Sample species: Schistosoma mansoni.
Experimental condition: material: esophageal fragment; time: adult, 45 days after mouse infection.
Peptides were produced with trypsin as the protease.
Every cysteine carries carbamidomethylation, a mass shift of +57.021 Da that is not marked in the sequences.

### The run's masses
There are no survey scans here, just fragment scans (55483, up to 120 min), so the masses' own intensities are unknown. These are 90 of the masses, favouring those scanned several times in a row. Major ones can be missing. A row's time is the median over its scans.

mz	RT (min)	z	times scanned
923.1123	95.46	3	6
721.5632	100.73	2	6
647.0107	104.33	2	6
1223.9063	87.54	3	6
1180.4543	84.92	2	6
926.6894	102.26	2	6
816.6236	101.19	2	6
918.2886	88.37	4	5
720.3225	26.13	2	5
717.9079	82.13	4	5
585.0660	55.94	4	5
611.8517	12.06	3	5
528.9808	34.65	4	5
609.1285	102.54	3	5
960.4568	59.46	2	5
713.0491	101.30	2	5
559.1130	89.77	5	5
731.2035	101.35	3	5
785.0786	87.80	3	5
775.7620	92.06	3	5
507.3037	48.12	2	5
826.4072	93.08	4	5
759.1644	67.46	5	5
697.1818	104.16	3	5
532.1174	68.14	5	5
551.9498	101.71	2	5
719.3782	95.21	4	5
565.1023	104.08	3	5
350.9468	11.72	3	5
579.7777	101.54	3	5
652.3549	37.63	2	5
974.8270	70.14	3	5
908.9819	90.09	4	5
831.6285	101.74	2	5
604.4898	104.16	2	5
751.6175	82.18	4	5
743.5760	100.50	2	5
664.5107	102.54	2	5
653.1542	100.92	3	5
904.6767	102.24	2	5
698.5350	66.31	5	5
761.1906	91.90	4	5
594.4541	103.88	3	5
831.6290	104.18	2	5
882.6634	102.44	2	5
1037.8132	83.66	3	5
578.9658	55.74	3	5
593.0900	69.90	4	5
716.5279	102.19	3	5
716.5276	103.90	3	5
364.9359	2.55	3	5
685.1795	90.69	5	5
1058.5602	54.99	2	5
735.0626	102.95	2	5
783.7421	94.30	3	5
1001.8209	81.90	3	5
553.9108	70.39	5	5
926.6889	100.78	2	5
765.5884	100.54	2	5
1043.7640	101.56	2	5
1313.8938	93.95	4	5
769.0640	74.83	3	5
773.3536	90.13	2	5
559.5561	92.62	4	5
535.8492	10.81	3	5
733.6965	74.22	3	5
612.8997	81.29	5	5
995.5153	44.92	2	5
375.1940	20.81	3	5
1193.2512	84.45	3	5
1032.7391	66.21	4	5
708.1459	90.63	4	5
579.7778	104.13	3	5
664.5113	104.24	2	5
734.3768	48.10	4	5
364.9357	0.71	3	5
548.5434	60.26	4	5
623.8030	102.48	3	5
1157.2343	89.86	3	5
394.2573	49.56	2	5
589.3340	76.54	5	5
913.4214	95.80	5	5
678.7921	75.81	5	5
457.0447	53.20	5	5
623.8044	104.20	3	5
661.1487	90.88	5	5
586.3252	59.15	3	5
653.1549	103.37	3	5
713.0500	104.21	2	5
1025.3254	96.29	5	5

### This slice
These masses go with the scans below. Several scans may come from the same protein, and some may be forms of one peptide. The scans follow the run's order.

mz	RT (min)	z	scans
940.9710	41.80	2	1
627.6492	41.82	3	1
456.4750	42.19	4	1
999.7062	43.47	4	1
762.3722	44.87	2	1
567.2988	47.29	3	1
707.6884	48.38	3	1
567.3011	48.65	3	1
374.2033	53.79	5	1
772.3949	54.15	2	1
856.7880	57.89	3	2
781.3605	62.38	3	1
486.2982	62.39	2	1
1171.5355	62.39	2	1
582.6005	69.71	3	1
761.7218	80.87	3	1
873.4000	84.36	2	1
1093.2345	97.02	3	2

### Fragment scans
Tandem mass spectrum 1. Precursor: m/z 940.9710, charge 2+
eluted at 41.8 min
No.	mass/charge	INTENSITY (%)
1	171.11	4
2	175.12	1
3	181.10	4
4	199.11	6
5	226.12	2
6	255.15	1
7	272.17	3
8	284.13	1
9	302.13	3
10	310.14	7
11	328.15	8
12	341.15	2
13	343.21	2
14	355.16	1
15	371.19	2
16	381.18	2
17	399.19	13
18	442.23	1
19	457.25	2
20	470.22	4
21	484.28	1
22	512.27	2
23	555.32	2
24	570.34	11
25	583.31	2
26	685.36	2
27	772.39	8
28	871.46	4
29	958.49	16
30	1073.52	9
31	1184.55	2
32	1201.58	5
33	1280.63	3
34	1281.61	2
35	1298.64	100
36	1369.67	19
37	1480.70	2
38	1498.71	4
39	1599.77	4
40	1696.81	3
Peptide call: IAPTEAPQDSVSDLNAPR
P(correct): 99%
Source protein: HABP4_PAI-RBP1 domain-containing protein (G4VL28)
What each peak is: 171.11: internal PT-CO | 175.12: y1 | 181.10: internal PT-H2O | 199.11: internal PT | 226.12: internal PQ | 255.15: y2-NH3 | 272.17: y2 | 284.13: internal TEA-H2O | 302.13: internal TEA | 310.14: internal PTE-H2O | 328.15: internal PTE | 341.15: internal PQD | 343.21: y3 | 399.19: internal APTE | 457.25: y4 | 484.28: a5 | 512.27: b5 | 555.32: a6 | 570.34: y5 | 583.31: b6 | 685.36: y6 | 772.39: y7 | 871.46: y8 | 958.49: y9 | 1073.52: y10 | 1184.55: y11-NH3 | 1201.58: y11 | 1280.63: y12-H2O | 1281.61: y12-NH3 | 1298.64: y12 | 1369.67: y13 | 1480.70: y14-H2O | 1498.71: y14 | 1599.77: y15 | 1696.81: y16

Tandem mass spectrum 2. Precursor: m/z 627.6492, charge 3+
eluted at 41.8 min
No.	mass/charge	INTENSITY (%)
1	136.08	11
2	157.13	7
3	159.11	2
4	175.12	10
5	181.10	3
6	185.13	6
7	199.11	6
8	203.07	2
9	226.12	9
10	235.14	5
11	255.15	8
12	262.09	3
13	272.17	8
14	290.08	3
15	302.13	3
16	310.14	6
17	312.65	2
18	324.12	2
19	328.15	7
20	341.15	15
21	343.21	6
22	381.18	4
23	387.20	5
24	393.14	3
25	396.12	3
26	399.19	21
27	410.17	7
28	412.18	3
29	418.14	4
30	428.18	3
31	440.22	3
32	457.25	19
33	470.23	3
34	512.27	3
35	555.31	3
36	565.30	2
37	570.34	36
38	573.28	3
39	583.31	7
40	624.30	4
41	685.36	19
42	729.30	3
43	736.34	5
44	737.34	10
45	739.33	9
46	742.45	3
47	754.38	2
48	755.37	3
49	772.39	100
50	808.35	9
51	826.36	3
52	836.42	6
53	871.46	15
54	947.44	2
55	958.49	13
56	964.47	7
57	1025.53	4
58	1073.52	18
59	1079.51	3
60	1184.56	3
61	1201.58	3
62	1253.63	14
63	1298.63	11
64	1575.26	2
The same neutral mass as scan 1, in a different charge state and at about the same time. Shared peaks include scan 1's y5, y6, y7, y8, y9, y10, y11 and y12.
Peptide call: IAPTEAPQDSVSDLNAPR
P(correct): 99%
Source protein: HABP4_PAI-RBP1 domain-containing protein (G4VL28)
What each peak is: 157.13: a2 | 175.12: y1 | 181.10: internal PT-H2O | 185.13: b2 | 199.11: internal PT | 203.07: internal DS | 226.12: internal PQ | 255.15: y2-NH3 | 272.17: y2 | 302.13: internal TEA | 310.14: internal PTE-H2O | 328.15: internal PTE | 341.15: internal PQD | 343.21: y3 | 399.19: internal APTE | 412.18: internal APQD | 428.18: internal PQDS | 440.22: y4-NH3 | 457.25: y4 | 512.27: b5 | 555.31: a6 | 565.30: b6-H2O | 570.34: y5 | 583.31: b6 | 624.30: internal PTEAPQ | 685.36: y6 | 754.38: y7-H2O | 755.37: y7-NH3 | 772.39: y7 | 871.46: y8 | 958.49: y9 | 1073.52: y10 | 1184.56: y11-NH3 | 1201.58: y11 | 1298.63: y12

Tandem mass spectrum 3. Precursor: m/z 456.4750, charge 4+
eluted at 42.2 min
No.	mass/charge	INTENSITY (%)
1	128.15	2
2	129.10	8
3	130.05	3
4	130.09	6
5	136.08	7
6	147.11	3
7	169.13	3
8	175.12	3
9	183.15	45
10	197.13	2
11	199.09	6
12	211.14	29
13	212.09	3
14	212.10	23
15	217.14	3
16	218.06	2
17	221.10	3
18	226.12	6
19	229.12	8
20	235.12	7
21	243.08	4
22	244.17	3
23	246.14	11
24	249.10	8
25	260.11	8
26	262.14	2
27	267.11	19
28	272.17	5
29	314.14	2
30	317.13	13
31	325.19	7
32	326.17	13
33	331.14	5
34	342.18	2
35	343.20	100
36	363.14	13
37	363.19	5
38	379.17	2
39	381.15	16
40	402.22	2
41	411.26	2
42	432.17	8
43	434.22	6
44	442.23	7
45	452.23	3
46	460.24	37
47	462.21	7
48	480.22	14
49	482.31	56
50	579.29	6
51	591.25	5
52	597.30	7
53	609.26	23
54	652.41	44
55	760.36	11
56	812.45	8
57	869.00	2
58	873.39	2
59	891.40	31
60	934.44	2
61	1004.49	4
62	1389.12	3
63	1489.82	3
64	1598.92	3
Peptide call: EHNVELPIMYHPTDK
P(correct): 99%
Source protein: Glutathione S-transferase 3, mitochondrial (A0A5K4FCX1)
What each peak is: 129.10: y1-H2O | 130.09: y1-NH3 | 136.08: Y immonium | 147.11: y1 | 249.10: b2-H2O | 262.14: y2 | 267.11: b2 | 314.14: internal PTD | 342.18: internal PIM | 363.14: b3-H2O | 363.19: y3 | 381.15: b3 | 432.17: internal MYH | 442.23: y4-H2O | 452.23: a4 | 460.24: y4 | 462.21: b4-H2O | 480.22: b4 | 579.29: y5-H2O | 591.25: b5-H2O | 597.30: y5 | 609.26: b5 | 760.36: y6 | 873.39: y7-H2O | 891.40: y7 | 1004.49: y8

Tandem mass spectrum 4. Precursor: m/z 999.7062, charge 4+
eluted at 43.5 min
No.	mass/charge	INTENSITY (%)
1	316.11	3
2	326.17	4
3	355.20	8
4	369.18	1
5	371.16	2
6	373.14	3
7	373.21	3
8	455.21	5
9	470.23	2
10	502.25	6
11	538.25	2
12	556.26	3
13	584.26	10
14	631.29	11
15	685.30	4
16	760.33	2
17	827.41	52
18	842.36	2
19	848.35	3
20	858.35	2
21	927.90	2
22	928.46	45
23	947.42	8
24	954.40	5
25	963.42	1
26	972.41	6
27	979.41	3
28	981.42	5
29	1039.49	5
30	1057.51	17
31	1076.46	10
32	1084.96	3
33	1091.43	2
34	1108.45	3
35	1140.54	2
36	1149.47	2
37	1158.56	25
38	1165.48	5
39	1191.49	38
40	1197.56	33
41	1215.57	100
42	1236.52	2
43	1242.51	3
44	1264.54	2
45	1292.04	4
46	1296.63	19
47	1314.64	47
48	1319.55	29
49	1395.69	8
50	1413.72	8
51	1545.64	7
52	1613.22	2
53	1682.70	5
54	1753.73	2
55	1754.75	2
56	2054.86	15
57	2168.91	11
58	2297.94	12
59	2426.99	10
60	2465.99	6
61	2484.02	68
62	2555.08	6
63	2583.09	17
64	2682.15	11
Peptide call: FADDRNEVEDQPEHATAENEEGVVVGTETPVEEEPK
P(correct): 99%
Source protein: HABP4_PAI-RBP1 domain-containing protein (G4VL28)
What each peak is: 316.11: internal EEG | 326.17: internal PVE | 355.20: y3-H2O | 373.14: internal EDQ | 373.21: y3 | 455.21: internal PVEE | 502.25: y4 | 584.26: internal PVEEE | 631.29: y5 | 827.41: y7 | 848.35: b7 | 927.90: b16 2+ | 928.46: y8 | 947.42: b8 | 954.40: b17-H2O 2+ | 963.42: b17 2+ | 1039.49: y9-H2O | 1057.51: y9 | 1076.46: b9 | 1084.96: b19 2+ | 1140.54: y10-H2O | 1149.47: b20 2+ | 1158.56: y10 | 1191.49: b10 | 1197.56: y11-H2O | 1215.57: y11 | 1242.51: b22 2+ | 1292.04: b23 2+ | 1296.63: y12-H2O | 1314.64: y12 | 1319.55: b11 | 1395.69: y13-H2O | 1413.72: y13 | 1545.64: b13 | 1682.70: b14 | 1753.73: b15 | 1754.75: b15 isotope | 2054.86: b18 | 2168.91: b19 | 2297.94: b20 | 2426.99: b21 | 2465.99: b22-H2O | 2484.02: b22 | 2555.08: a23 | 2583.09: b23 | 2682.15: b24

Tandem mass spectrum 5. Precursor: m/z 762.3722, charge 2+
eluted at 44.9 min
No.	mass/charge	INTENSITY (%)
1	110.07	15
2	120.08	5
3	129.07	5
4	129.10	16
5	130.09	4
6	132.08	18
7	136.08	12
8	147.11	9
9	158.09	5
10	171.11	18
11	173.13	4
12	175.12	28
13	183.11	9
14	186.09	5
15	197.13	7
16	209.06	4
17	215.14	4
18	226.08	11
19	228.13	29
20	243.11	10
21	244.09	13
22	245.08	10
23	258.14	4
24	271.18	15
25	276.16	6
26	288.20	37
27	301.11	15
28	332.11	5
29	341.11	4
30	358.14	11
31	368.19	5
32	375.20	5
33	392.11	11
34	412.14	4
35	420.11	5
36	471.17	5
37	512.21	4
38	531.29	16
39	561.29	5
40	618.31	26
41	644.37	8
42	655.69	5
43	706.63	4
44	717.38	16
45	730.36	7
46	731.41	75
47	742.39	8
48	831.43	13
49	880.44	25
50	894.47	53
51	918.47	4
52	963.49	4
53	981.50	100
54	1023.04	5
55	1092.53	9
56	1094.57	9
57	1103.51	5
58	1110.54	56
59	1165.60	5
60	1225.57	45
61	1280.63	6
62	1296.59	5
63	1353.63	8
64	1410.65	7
Peptide call: LGGADESYSINEIR
P(correct): 99%
Source protein: Septin-7.1 (S5YE26)
What each peak is: 129.07: internal GA | 136.08: Y immonium | 158.09: y1-NH3 | 171.11: b2 | 175.12: y1 | 186.09: internal GGA | 226.08: internal NE-H2O | 228.13: b3 | 244.09: internal NE | 245.08: internal DE | 271.18: y2-NH3 | 288.20: y2 | 301.11: internal GGAD | 332.11: internal DES | 531.29: y4 | 644.37: y5 | 731.41: y6 | 894.47: y7 | 963.49: y8-H2O | 981.50: y8 | 1092.53: y9-H2O | 1110.54: y9 | 1225.57: y10 | 1353.63: y12 | 1410.65: y13

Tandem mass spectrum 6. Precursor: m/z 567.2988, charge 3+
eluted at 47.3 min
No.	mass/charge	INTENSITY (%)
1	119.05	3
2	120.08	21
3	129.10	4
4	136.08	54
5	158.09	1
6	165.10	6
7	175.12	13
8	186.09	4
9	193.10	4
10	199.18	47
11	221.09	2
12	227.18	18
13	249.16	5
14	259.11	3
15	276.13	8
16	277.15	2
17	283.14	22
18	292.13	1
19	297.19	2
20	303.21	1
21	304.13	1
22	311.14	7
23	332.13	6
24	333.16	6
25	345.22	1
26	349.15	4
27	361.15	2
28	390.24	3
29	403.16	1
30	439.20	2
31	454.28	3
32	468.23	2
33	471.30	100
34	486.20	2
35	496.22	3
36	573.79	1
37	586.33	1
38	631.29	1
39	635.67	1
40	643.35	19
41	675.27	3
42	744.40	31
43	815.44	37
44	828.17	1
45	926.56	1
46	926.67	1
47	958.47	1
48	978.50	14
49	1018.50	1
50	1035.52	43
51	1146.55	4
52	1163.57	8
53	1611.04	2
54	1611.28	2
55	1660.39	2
Peptide call: LLYFQGYATGDPAKR
P(correct): 99%
Source protein: Glutathione S-transferase 3, mitochondrial (A0A5K4FCX1)
What each peak is: 120.08: F immonium | 136.08: Y immonium | 158.09: y1-NH3 | 175.12: y1 | 186.09: internal QG | 193.10: internal GY-CO | 199.18: a2 | 221.09: internal GY | 227.18: b2 | 249.16: internal LY-CO | 276.13: internal FQ | 277.15: internal LY | 283.14: internal YF-CO | 292.13: internal GYA | 297.19: internal PAK | 303.21: y2 | 311.14: internal YF | 333.16: internal FQG | 349.15: internal QGY | 390.24: b3 | 439.20: internal YFQ | 454.28: y4-NH3 | 471.30: y4 | 496.22: internal YFQG | 573.79: y11-NH3 2+ | 586.33: y5 | 643.35: y6 | 744.40: y7 | 815.44: y8 | 978.50: y9 | 1035.52: y10 | 1146.55: y11-NH3 | 1163.57: y11

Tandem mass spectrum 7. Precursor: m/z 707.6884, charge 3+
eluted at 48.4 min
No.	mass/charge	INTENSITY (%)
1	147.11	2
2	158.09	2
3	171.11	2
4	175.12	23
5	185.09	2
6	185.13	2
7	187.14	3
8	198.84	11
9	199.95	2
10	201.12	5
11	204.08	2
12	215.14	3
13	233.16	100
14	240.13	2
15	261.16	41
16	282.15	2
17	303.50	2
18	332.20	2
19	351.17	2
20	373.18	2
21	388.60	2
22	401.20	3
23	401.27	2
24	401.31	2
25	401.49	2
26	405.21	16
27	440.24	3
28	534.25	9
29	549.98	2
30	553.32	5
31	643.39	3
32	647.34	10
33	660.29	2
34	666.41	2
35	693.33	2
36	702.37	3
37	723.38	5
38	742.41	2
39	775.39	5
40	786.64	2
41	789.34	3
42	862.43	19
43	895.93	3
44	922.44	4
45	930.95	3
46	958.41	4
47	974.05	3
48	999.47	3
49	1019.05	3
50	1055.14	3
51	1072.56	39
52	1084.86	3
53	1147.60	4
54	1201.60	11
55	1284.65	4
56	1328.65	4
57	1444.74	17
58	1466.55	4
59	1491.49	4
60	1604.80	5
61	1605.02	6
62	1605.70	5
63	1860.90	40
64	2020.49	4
Peptide call: FLATEDSREPLSQLETER
P(correct): 99%
Source protein: Septin-7.1 (S5YE26)
What each peak is: 158.09: y1-NH3 | 175.12: y1 | 185.13: internal LA | 201.12: internal LS | 233.16: a2 | 261.16: b2 | 332.20: b3 | 405.21: y3 | 534.25: y4 | 647.34: y5 | 775.39: y6 | 862.43: y7 | 922.44: y16-NH3 2+ | 930.95: y16 2+ | 1072.56: y9 | 1201.60: y10 | 1328.65: b12-H2O | 1444.74: y12 | 1860.90: y16

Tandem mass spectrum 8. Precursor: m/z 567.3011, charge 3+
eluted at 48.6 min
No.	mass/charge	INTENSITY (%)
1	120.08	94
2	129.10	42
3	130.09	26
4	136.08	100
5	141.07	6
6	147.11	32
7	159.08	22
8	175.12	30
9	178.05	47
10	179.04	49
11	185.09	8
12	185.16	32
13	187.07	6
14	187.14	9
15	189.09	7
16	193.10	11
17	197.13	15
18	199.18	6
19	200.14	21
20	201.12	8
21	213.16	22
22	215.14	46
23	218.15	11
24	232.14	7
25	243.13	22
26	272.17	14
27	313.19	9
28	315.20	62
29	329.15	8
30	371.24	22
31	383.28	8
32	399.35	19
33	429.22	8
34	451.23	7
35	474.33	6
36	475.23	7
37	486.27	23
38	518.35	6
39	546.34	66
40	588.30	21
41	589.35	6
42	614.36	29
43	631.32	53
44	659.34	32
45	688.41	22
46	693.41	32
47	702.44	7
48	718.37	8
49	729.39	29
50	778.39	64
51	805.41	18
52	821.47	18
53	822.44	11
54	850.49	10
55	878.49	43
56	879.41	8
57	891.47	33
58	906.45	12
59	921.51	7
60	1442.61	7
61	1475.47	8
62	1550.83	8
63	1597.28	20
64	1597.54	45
Peptide call: RLLYFQGYATGDPAK
P(correct): 99%
Source protein: Glutathione S-transferase 3, mitochondrial (A0A5K4FCX1)
What each peak is: 120.08: F immonium | 129.10: y1-H2O | 130.09: y1-NH3 | 136.08: Y immonium | 147.11: y1 | 200.14: y2-H2O | 201.12: y2-NH3 | 218.15: y2 | 315.20: y3 | 383.28: b3 | 518.35: a4 | 546.34: b4 | 588.30: y6 | 659.34: y7 | 693.41: b5 | 821.47: b6 | 850.49: a7 | 878.49: b7 | 879.41: y9

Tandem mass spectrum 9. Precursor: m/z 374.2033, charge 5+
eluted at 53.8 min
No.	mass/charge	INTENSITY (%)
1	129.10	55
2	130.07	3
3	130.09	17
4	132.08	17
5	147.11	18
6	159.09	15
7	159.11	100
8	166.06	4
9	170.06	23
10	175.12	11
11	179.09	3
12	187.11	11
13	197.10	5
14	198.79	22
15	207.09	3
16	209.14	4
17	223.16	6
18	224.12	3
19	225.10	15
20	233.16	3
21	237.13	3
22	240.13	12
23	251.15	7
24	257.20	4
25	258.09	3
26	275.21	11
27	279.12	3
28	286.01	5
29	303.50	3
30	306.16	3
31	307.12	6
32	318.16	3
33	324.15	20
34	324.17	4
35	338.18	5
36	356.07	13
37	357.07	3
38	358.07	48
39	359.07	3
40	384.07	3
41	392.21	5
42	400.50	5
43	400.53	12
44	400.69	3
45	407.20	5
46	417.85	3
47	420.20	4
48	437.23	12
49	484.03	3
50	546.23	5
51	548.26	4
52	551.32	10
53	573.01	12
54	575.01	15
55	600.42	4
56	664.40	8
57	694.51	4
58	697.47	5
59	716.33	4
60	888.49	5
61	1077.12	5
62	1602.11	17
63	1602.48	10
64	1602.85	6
Peptide call: SVWHLQEVSHLFEKK
P(correct): 90%
Source protein: Annexin (A0A3Q0KHN3)
What each peak is: 129.10: y1-H2O | 130.09: y1-NH3 | 147.11: y1 | 159.09: W immonium | 159.11: a2 | 187.11: b2 | 257.20: y2-H2O | 275.21: y2 | 306.16: internal VSH-H2O | 324.17: internal VSH | 338.18: internal SHL | 437.23: internal WHL | 551.32: y4 | 664.40: y5 | 888.49: y7

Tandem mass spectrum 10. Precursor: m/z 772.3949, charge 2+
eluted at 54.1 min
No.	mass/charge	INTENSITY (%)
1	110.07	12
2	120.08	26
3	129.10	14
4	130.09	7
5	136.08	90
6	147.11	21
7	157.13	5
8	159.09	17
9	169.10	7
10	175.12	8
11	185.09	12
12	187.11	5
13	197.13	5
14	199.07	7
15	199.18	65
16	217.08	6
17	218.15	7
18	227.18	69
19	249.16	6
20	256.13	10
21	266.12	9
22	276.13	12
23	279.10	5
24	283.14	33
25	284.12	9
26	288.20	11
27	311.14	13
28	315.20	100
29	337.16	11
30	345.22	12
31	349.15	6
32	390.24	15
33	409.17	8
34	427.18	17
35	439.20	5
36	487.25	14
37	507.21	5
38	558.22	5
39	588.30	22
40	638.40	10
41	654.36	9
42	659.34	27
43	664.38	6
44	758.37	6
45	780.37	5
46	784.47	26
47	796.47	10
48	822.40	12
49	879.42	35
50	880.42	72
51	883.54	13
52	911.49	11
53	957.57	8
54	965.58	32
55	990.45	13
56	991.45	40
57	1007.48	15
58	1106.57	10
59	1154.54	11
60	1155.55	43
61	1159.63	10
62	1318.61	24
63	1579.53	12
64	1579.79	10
Against scan 6, this peptide measures about 156.10 Da lighter. Recurring here: scan 6's b2 and b3. Shifted by that mass: that scan's y2 to 147.11 (y1 here), y4 to 315.20 (y3 here), y6 to 487.25 (y5 here), y7 to 588.30 (y6 here), y8 to 659.34 (y7 here).
Peptide call: LLYFQGYATGDPAK
P(correct): 99%
Source protein: Glutathione S-transferase 3, mitochondrial (A0A5K4FCX1)
What each peak is: 120.08: F immonium | 129.10: y1-H2O | 130.09: y1-NH3 | 136.08: Y immonium | 147.11: y1 | 169.10: internal PA | 199.18: a2 | 218.15: y2 | 227.18: b2 | 276.13: internal FQ | 283.14: internal YF-CO | 284.12: internal DPA | 311.14: internal YF | 315.20: y3 | 349.15: internal QGY | 390.24: b3 | 439.20: internal YFQ | 487.25: y5 | 588.30: y6 | 659.34: y7 | 822.40: y8 | 879.42: y9 | 990.45: y10-NH3 | 1007.48: y10

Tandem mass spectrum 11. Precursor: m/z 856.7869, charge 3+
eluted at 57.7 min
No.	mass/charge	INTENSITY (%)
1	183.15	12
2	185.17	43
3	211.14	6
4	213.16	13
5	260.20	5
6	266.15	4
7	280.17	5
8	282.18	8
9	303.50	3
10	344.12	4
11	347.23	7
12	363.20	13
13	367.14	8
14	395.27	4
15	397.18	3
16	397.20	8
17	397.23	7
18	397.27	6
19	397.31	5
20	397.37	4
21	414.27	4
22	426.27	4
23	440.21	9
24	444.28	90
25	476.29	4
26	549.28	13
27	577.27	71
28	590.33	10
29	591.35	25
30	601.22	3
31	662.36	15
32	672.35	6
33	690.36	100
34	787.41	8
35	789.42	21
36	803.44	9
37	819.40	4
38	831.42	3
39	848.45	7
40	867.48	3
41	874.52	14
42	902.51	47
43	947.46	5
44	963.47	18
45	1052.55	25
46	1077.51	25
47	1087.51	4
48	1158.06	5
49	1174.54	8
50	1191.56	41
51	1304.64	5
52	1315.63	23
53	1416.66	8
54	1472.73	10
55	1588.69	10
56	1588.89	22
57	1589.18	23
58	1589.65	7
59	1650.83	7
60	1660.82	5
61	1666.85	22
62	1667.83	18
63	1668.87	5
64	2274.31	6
Peptide call: VLPINDHIPPPAINNDQEFPSLK
P(correct): 99%
Source protein: HABP4_PAI-RBP1 domain-containing protein (G4VL28)
What each peak is: 183.15: internal LP-CO | 185.17: a2 | 211.14: internal LP | 213.16: b2 | 260.20: y2 | 266.15: internal PPA | 282.18: internal PAI | 344.12: internal NND | 347.23: y3 | 363.20: internal PPPA | 367.14: internal NDH | 426.27: y4-H2O | 440.21: internal PIND | 444.28: y4 | 476.29: internal PPPAI | 577.27: internal PINDH | 590.33: internal PPPAIN | 591.35: y5 | 690.36: internal PINDHI | 789.42: b7 | 803.44: b15 2+ | 831.42: y7-NH3 | 848.45: y7 | 874.52: a8 | 902.51: b8 | 963.47: y8 | 1077.51: y9 | 1174.54: y10-NH3 | 1191.56: y10 | 1304.64: y11 | 1472.73: y13 | 1666.85: y15

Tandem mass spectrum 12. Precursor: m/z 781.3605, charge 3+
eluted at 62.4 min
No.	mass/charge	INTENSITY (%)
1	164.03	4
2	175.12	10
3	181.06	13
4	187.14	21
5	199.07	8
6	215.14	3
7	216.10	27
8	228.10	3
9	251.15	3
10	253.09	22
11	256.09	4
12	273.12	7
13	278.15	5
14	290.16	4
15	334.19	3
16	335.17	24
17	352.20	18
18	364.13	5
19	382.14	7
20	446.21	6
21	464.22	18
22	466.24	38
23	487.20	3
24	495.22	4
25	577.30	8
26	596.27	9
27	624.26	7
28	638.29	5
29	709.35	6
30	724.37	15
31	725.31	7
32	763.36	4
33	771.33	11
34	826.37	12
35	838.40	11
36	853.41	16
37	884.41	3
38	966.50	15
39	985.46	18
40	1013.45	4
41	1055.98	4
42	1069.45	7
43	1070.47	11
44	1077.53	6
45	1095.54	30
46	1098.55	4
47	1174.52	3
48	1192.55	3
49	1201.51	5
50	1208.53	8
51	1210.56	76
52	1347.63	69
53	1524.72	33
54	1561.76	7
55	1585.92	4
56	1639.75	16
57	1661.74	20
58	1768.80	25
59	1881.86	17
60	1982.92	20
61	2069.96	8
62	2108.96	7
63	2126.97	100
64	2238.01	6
Peptide call: SQGSTLEDWIRNETSGDYQR
P(correct): 99%
Source protein: Annexin (A0A3Q0KHN3)
What each peak is: 175.12: y1 | 199.07: b2-NH3 | 216.10: b2 | 256.09: b3-NH3 | 273.12: b3 | 466.24: y3 | 638.29: y5 | 725.31: y6 | 826.37: y7 | 1069.45: y9 | 1208.53: y10-NH3 | 1524.72: y12 | 1639.75: y13 | 1768.80: y14 | 1881.86: y15 | 1982.92: y16 | 2069.96: y17 | 2108.96: y18-H2O | 2126.97: y18 | 2238.01: y19-NH3
Apparently also in the isolation window: TLHDELEFIEGMK, 2+, precursor 781.38. Ions: 215.14: b2 | 278.15: y2 | 335.17: y3 | 352.20: b3 | 464.22: y4 | 577.30: y5 | 596.27: b5 | 709.35: b6 | 724.37: y6 | 838.40: b7 | 853.41: y7 | 966.50: y8 | 985.46: b8 | 1095.54: y9 | 1098.55: b9 | 1210.56: y10 | 1347.63: y11

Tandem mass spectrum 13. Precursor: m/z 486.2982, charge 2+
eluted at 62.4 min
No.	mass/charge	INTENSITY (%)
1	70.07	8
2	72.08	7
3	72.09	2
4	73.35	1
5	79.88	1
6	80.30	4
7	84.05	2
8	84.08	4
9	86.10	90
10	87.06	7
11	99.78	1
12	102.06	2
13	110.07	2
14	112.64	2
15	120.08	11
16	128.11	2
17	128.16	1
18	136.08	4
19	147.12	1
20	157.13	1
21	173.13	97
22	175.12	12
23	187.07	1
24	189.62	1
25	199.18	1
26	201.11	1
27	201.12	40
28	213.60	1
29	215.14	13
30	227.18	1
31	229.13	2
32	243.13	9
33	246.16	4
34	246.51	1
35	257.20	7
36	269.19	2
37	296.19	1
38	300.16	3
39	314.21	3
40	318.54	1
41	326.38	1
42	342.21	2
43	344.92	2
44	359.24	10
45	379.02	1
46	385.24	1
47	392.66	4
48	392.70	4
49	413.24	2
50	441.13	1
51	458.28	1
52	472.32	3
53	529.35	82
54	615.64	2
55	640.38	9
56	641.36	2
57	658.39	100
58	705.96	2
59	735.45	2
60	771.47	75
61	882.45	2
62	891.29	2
Peptide call: SLLEGLLAR
P(correct): 99%
Source protein: Protein-serine/threonine kinase (A0A3Q0KV99)
What each peak is: 84.05: E-H2O immonium | 86.10: L/I immonium | 102.06: E immonium | 173.13: a2 | 175.12: y1 | 187.07: internal EG | 199.18: internal LL-CO | 201.12: b2 | 215.14: internal LE-CO | 227.18: internal LL | 229.13: y2-NH3 | 243.13: internal LE | 246.16: y2 | 296.19: b3-H2O | 300.16: internal LEG | 314.21: b3 | 342.21: y3-NH3 | 359.24: y3 | 413.24: internal LLEG | 472.32: y4 | 529.35: y5 | 640.38: y6-H2O | 641.36: y6-NH3 | 658.39: y6 | 771.47: y7

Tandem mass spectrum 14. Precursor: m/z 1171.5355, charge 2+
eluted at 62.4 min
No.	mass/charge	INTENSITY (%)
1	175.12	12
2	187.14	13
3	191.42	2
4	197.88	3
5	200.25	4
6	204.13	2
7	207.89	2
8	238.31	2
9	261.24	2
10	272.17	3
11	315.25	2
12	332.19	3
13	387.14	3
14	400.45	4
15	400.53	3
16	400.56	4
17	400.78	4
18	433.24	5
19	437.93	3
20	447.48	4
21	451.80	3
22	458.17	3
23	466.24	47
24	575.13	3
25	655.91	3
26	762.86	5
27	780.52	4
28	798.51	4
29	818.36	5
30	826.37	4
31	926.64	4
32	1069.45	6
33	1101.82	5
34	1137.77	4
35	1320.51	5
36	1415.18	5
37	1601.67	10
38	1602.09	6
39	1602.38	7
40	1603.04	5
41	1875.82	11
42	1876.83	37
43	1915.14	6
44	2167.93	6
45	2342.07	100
Same neutral mass as scan 12, in a different charge state and at about the same time. Recurring here: that scan's y1, y3, y7 and y9.
Peptide call: SQGSTLEDWIRNETSGDYQR
P(correct): 90%
Source protein: Annexin (A0A3Q0KHN3)
What each peak is: 175.12: y1 | 466.24: y3 | 762.86: y12 2+ | 818.36: b8 | 826.37: y7 | 1069.45: y9 | 1876.83: b17 | 2167.93: b19 | 2342.07: precursor

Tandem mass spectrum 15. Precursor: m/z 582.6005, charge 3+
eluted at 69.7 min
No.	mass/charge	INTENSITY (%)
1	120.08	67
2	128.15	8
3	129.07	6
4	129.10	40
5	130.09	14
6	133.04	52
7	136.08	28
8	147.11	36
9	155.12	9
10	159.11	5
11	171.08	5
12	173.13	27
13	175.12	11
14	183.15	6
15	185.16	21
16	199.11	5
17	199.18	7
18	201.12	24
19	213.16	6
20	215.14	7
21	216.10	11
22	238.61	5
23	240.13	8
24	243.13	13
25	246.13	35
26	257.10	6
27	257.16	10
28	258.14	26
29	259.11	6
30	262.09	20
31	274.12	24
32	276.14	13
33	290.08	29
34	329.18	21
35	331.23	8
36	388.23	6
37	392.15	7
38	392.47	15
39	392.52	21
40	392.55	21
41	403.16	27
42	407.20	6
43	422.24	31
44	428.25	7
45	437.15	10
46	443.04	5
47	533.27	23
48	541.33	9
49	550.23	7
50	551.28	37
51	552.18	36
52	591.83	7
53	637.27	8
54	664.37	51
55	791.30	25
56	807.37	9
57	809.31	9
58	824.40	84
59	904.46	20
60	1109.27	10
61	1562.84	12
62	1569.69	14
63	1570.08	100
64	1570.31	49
Peptide call: CEFDLGSICIEFQK
P(correct): 99%
Source protein: Annexin (A0A3Q0KHN3)
What each peak is: 120.08: F immonium | 129.10: y1-H2O | 130.09: y1-NH3 | 133.04: a1 | 147.11: y1 | 173.13: internal SI-CO | 201.12: internal SI | 215.14: internal IE-CO | 243.13: internal IE | 246.13: internal IC-CO | 257.16: y2-H2O | 258.14: y2-NH3 | 262.09: a2 | 274.12: internal IC | 276.14: internal FQ | 290.08: b2 | 392.15: internal EFD | 403.16: internal CIE | 422.24: y3 | 437.15: b3 | 533.27: y4-H2O | 550.23: internal CIEF | 551.28: y4 | 552.18: b4 | 664.37: y5 | 791.30: b7-H2O | 807.37: y6-NH3 | 809.31: b7 | 824.40: y6
Apparently also in the isolation window: LVTNIISVSDIEEIAK, 3+, precursor 582.00. Ions: 213.16: b2 | 331.23: y3 | 428.25: b4 | 541.33: b5 | 904.46: y8

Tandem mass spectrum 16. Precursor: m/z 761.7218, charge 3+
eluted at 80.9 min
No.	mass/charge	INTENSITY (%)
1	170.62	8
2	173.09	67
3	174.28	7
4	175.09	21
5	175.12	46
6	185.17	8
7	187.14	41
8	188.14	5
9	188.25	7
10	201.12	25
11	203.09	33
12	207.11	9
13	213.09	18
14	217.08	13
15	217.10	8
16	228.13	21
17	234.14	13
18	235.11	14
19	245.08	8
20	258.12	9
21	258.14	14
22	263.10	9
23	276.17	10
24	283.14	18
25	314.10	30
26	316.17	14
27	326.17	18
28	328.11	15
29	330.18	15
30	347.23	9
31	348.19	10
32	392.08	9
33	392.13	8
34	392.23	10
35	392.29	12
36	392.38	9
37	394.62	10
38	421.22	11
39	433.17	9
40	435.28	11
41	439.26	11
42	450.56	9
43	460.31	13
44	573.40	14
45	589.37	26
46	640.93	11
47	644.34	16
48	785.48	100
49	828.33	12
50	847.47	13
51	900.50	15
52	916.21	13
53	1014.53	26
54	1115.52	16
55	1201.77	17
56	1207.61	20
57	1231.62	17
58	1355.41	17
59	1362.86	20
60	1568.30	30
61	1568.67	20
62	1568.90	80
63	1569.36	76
Peptide call: FSLFLDDTLNSEDPDILLSK as its M+1 isotope
P(correct): 85%
Source protein: HABP4_PAI-RBP1 domain-containing protein (G4VL28)
What each peak is: 207.11: a2 | 217.10: b2-H2O | 234.14: y2 | 235.11: b2 | 330.18: b3-H2O | 347.23: y3 | 348.19: b3 | 460.31: y4 | 573.40: y5 | 785.48: y7 | 900.50: y8

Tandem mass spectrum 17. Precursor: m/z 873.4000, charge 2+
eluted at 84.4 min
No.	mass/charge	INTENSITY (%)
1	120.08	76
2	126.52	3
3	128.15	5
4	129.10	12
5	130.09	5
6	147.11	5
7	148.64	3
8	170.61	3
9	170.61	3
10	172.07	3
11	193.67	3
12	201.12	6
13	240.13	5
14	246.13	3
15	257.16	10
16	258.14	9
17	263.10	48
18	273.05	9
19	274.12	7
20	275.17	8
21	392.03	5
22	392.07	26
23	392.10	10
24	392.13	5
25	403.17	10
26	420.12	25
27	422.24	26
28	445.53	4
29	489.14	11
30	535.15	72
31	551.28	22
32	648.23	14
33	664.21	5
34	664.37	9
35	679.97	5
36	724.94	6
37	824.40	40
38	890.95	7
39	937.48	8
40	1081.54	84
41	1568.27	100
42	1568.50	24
Same neutral mass as scan 15, at another charge, but 15 min later. Shared peaks include scan 15's y1, y3, y4, y5 and y6.
Peptide call: CEFDLGSICIEFQK
P(correct): 99%
Source protein: Annexin (A0A3Q0KHN3)
What each peak is: 120.08: F immonium | 129.10: y1-H2O | 130.09: y1-NH3 | 147.11: y1 | 257.16: y2-H2O | 258.14: y2-NH3 | 275.17: y2 | 403.17: internal CIE | 422.24: y3 | 551.28: y4 | 664.37: y5 | 824.40: y6 | 937.48: y7 | 1081.54: y9

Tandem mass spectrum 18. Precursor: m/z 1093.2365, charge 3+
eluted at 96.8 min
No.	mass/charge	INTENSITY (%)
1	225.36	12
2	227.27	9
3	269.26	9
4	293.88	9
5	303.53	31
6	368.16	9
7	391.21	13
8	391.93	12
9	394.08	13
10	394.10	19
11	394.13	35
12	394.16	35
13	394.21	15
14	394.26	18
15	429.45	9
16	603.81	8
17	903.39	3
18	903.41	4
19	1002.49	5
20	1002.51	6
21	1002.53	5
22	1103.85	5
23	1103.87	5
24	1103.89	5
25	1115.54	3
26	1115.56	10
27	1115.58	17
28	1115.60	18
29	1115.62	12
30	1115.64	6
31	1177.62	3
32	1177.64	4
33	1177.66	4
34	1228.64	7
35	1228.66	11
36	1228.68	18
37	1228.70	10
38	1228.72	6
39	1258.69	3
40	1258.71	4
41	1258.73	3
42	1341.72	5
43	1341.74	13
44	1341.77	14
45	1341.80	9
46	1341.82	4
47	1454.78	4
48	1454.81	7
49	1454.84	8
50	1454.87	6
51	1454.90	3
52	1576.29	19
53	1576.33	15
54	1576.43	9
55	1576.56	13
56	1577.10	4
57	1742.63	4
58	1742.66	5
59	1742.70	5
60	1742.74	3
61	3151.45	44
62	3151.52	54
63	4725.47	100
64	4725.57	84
Peptide call: TLVDSLASETSGDFESALLLILNTCLNRPK
P(correct): 60%
Source protein: Annexin (A0A3Q0KHN3), if the peptide is right
What each peak is: 394.21: y6 2+ | 1002.51: y8 | 1115.60: y9 | 1228.68: y10 | 1341.77: y11 | 1454.84: y12

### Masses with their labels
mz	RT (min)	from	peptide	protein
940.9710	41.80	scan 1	IAPTEAPQDSVSDLNAPR	HABP4_PAI-RBP1 domain-containing protein (G4VL28)
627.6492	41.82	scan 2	IAPTEAPQDSVSDLNAPR	HABP4_PAI-RBP1 domain-containing protein (G4VL28)
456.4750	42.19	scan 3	EHNVELPIMYHPTDK	Glutathione S-transferase 3, mitochondrial (A0A5K4FCX1)
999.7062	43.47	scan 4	FADDRNEVEDQPEHATAENEEGVVVGTETPVEEEPK	HABP4_PAI-RBP1 domain-containing protein (G4VL28)
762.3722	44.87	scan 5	LGGADESYSINEIR	Septin-7.1 (S5YE26)
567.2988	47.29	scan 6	LLYFQGYATGDPAKR	Glutathione S-transferase 3, mitochondrial (A0A5K4FCX1)
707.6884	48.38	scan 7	FLATEDSREPLSQLETER	Septin-7.1 (S5YE26)
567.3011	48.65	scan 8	RLLYFQGYATGDPAK	Glutathione S-transferase 3, mitochondrial (A0A5K4FCX1)
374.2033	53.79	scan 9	SVWHLQEVSHLFEKK	Annexin (A0A3Q0KHN3)
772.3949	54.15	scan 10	LLYFQGYATGDPAK	Glutathione S-transferase 3, mitochondrial (A0A5K4FCX1)
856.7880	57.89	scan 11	VLPINDHIPPPAINNDQEFPSLK	HABP4_PAI-RBP1 domain-containing protein (G4VL28)
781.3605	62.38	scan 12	SQGSTLEDWIRNETSGDYQR	Annexin (A0A3Q0KHN3)
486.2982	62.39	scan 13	SLLEGLLAR	Protein-serine/threonine kinase (A0A3Q0KV99)
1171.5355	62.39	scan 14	SQGSTLEDWIRNETSGDYQR	Annexin (A0A3Q0KHN3)
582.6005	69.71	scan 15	CEFDLGSICIEFQK	Annexin (A0A3Q0KHN3)
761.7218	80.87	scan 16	FSLFLDDTLNSEDPDILLSK as its M+1 isotope	HABP4_PAI-RBP1 domain-containing protein (G4VL28)
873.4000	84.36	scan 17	CEFDLGSICIEFQK	Annexin (A0A3Q0KHN3)
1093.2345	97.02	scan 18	TLVDSLASETSGDFESALLLILNTCLNRPK (uncertain)	Annexin (A0A3Q0KHN3), if the peptide is right

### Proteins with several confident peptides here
- Scans 1, 2, 4, 11 and 16: 4 peptides of HABP4_PAI-RBP1 domain-containing protein (G4VL28). These scans cover residues 18-37, 140-157, 232-267 and 395-417 of its 417 residues.
- Scans 3, 6, 8 and 10: 4 peptides of Glutathione S-transferase 3, mitochondrial (A0A5K4FCX1). These scans cover residues 49-63 and 108-123 of its 161 residues.
- Scans 5 and 7: 2 peptides of Septin-7.1 (S5YE26). These scans cover residues 293-306 and 392-409 of its 510 residues.
- Scans 9, 12, 14, 15 and 17: 3 peptides of Annexin (A0A3Q0KHN3). These scans cover residues 235-249 and 310-343 of its 354 residues. Scan 18 may belong here too.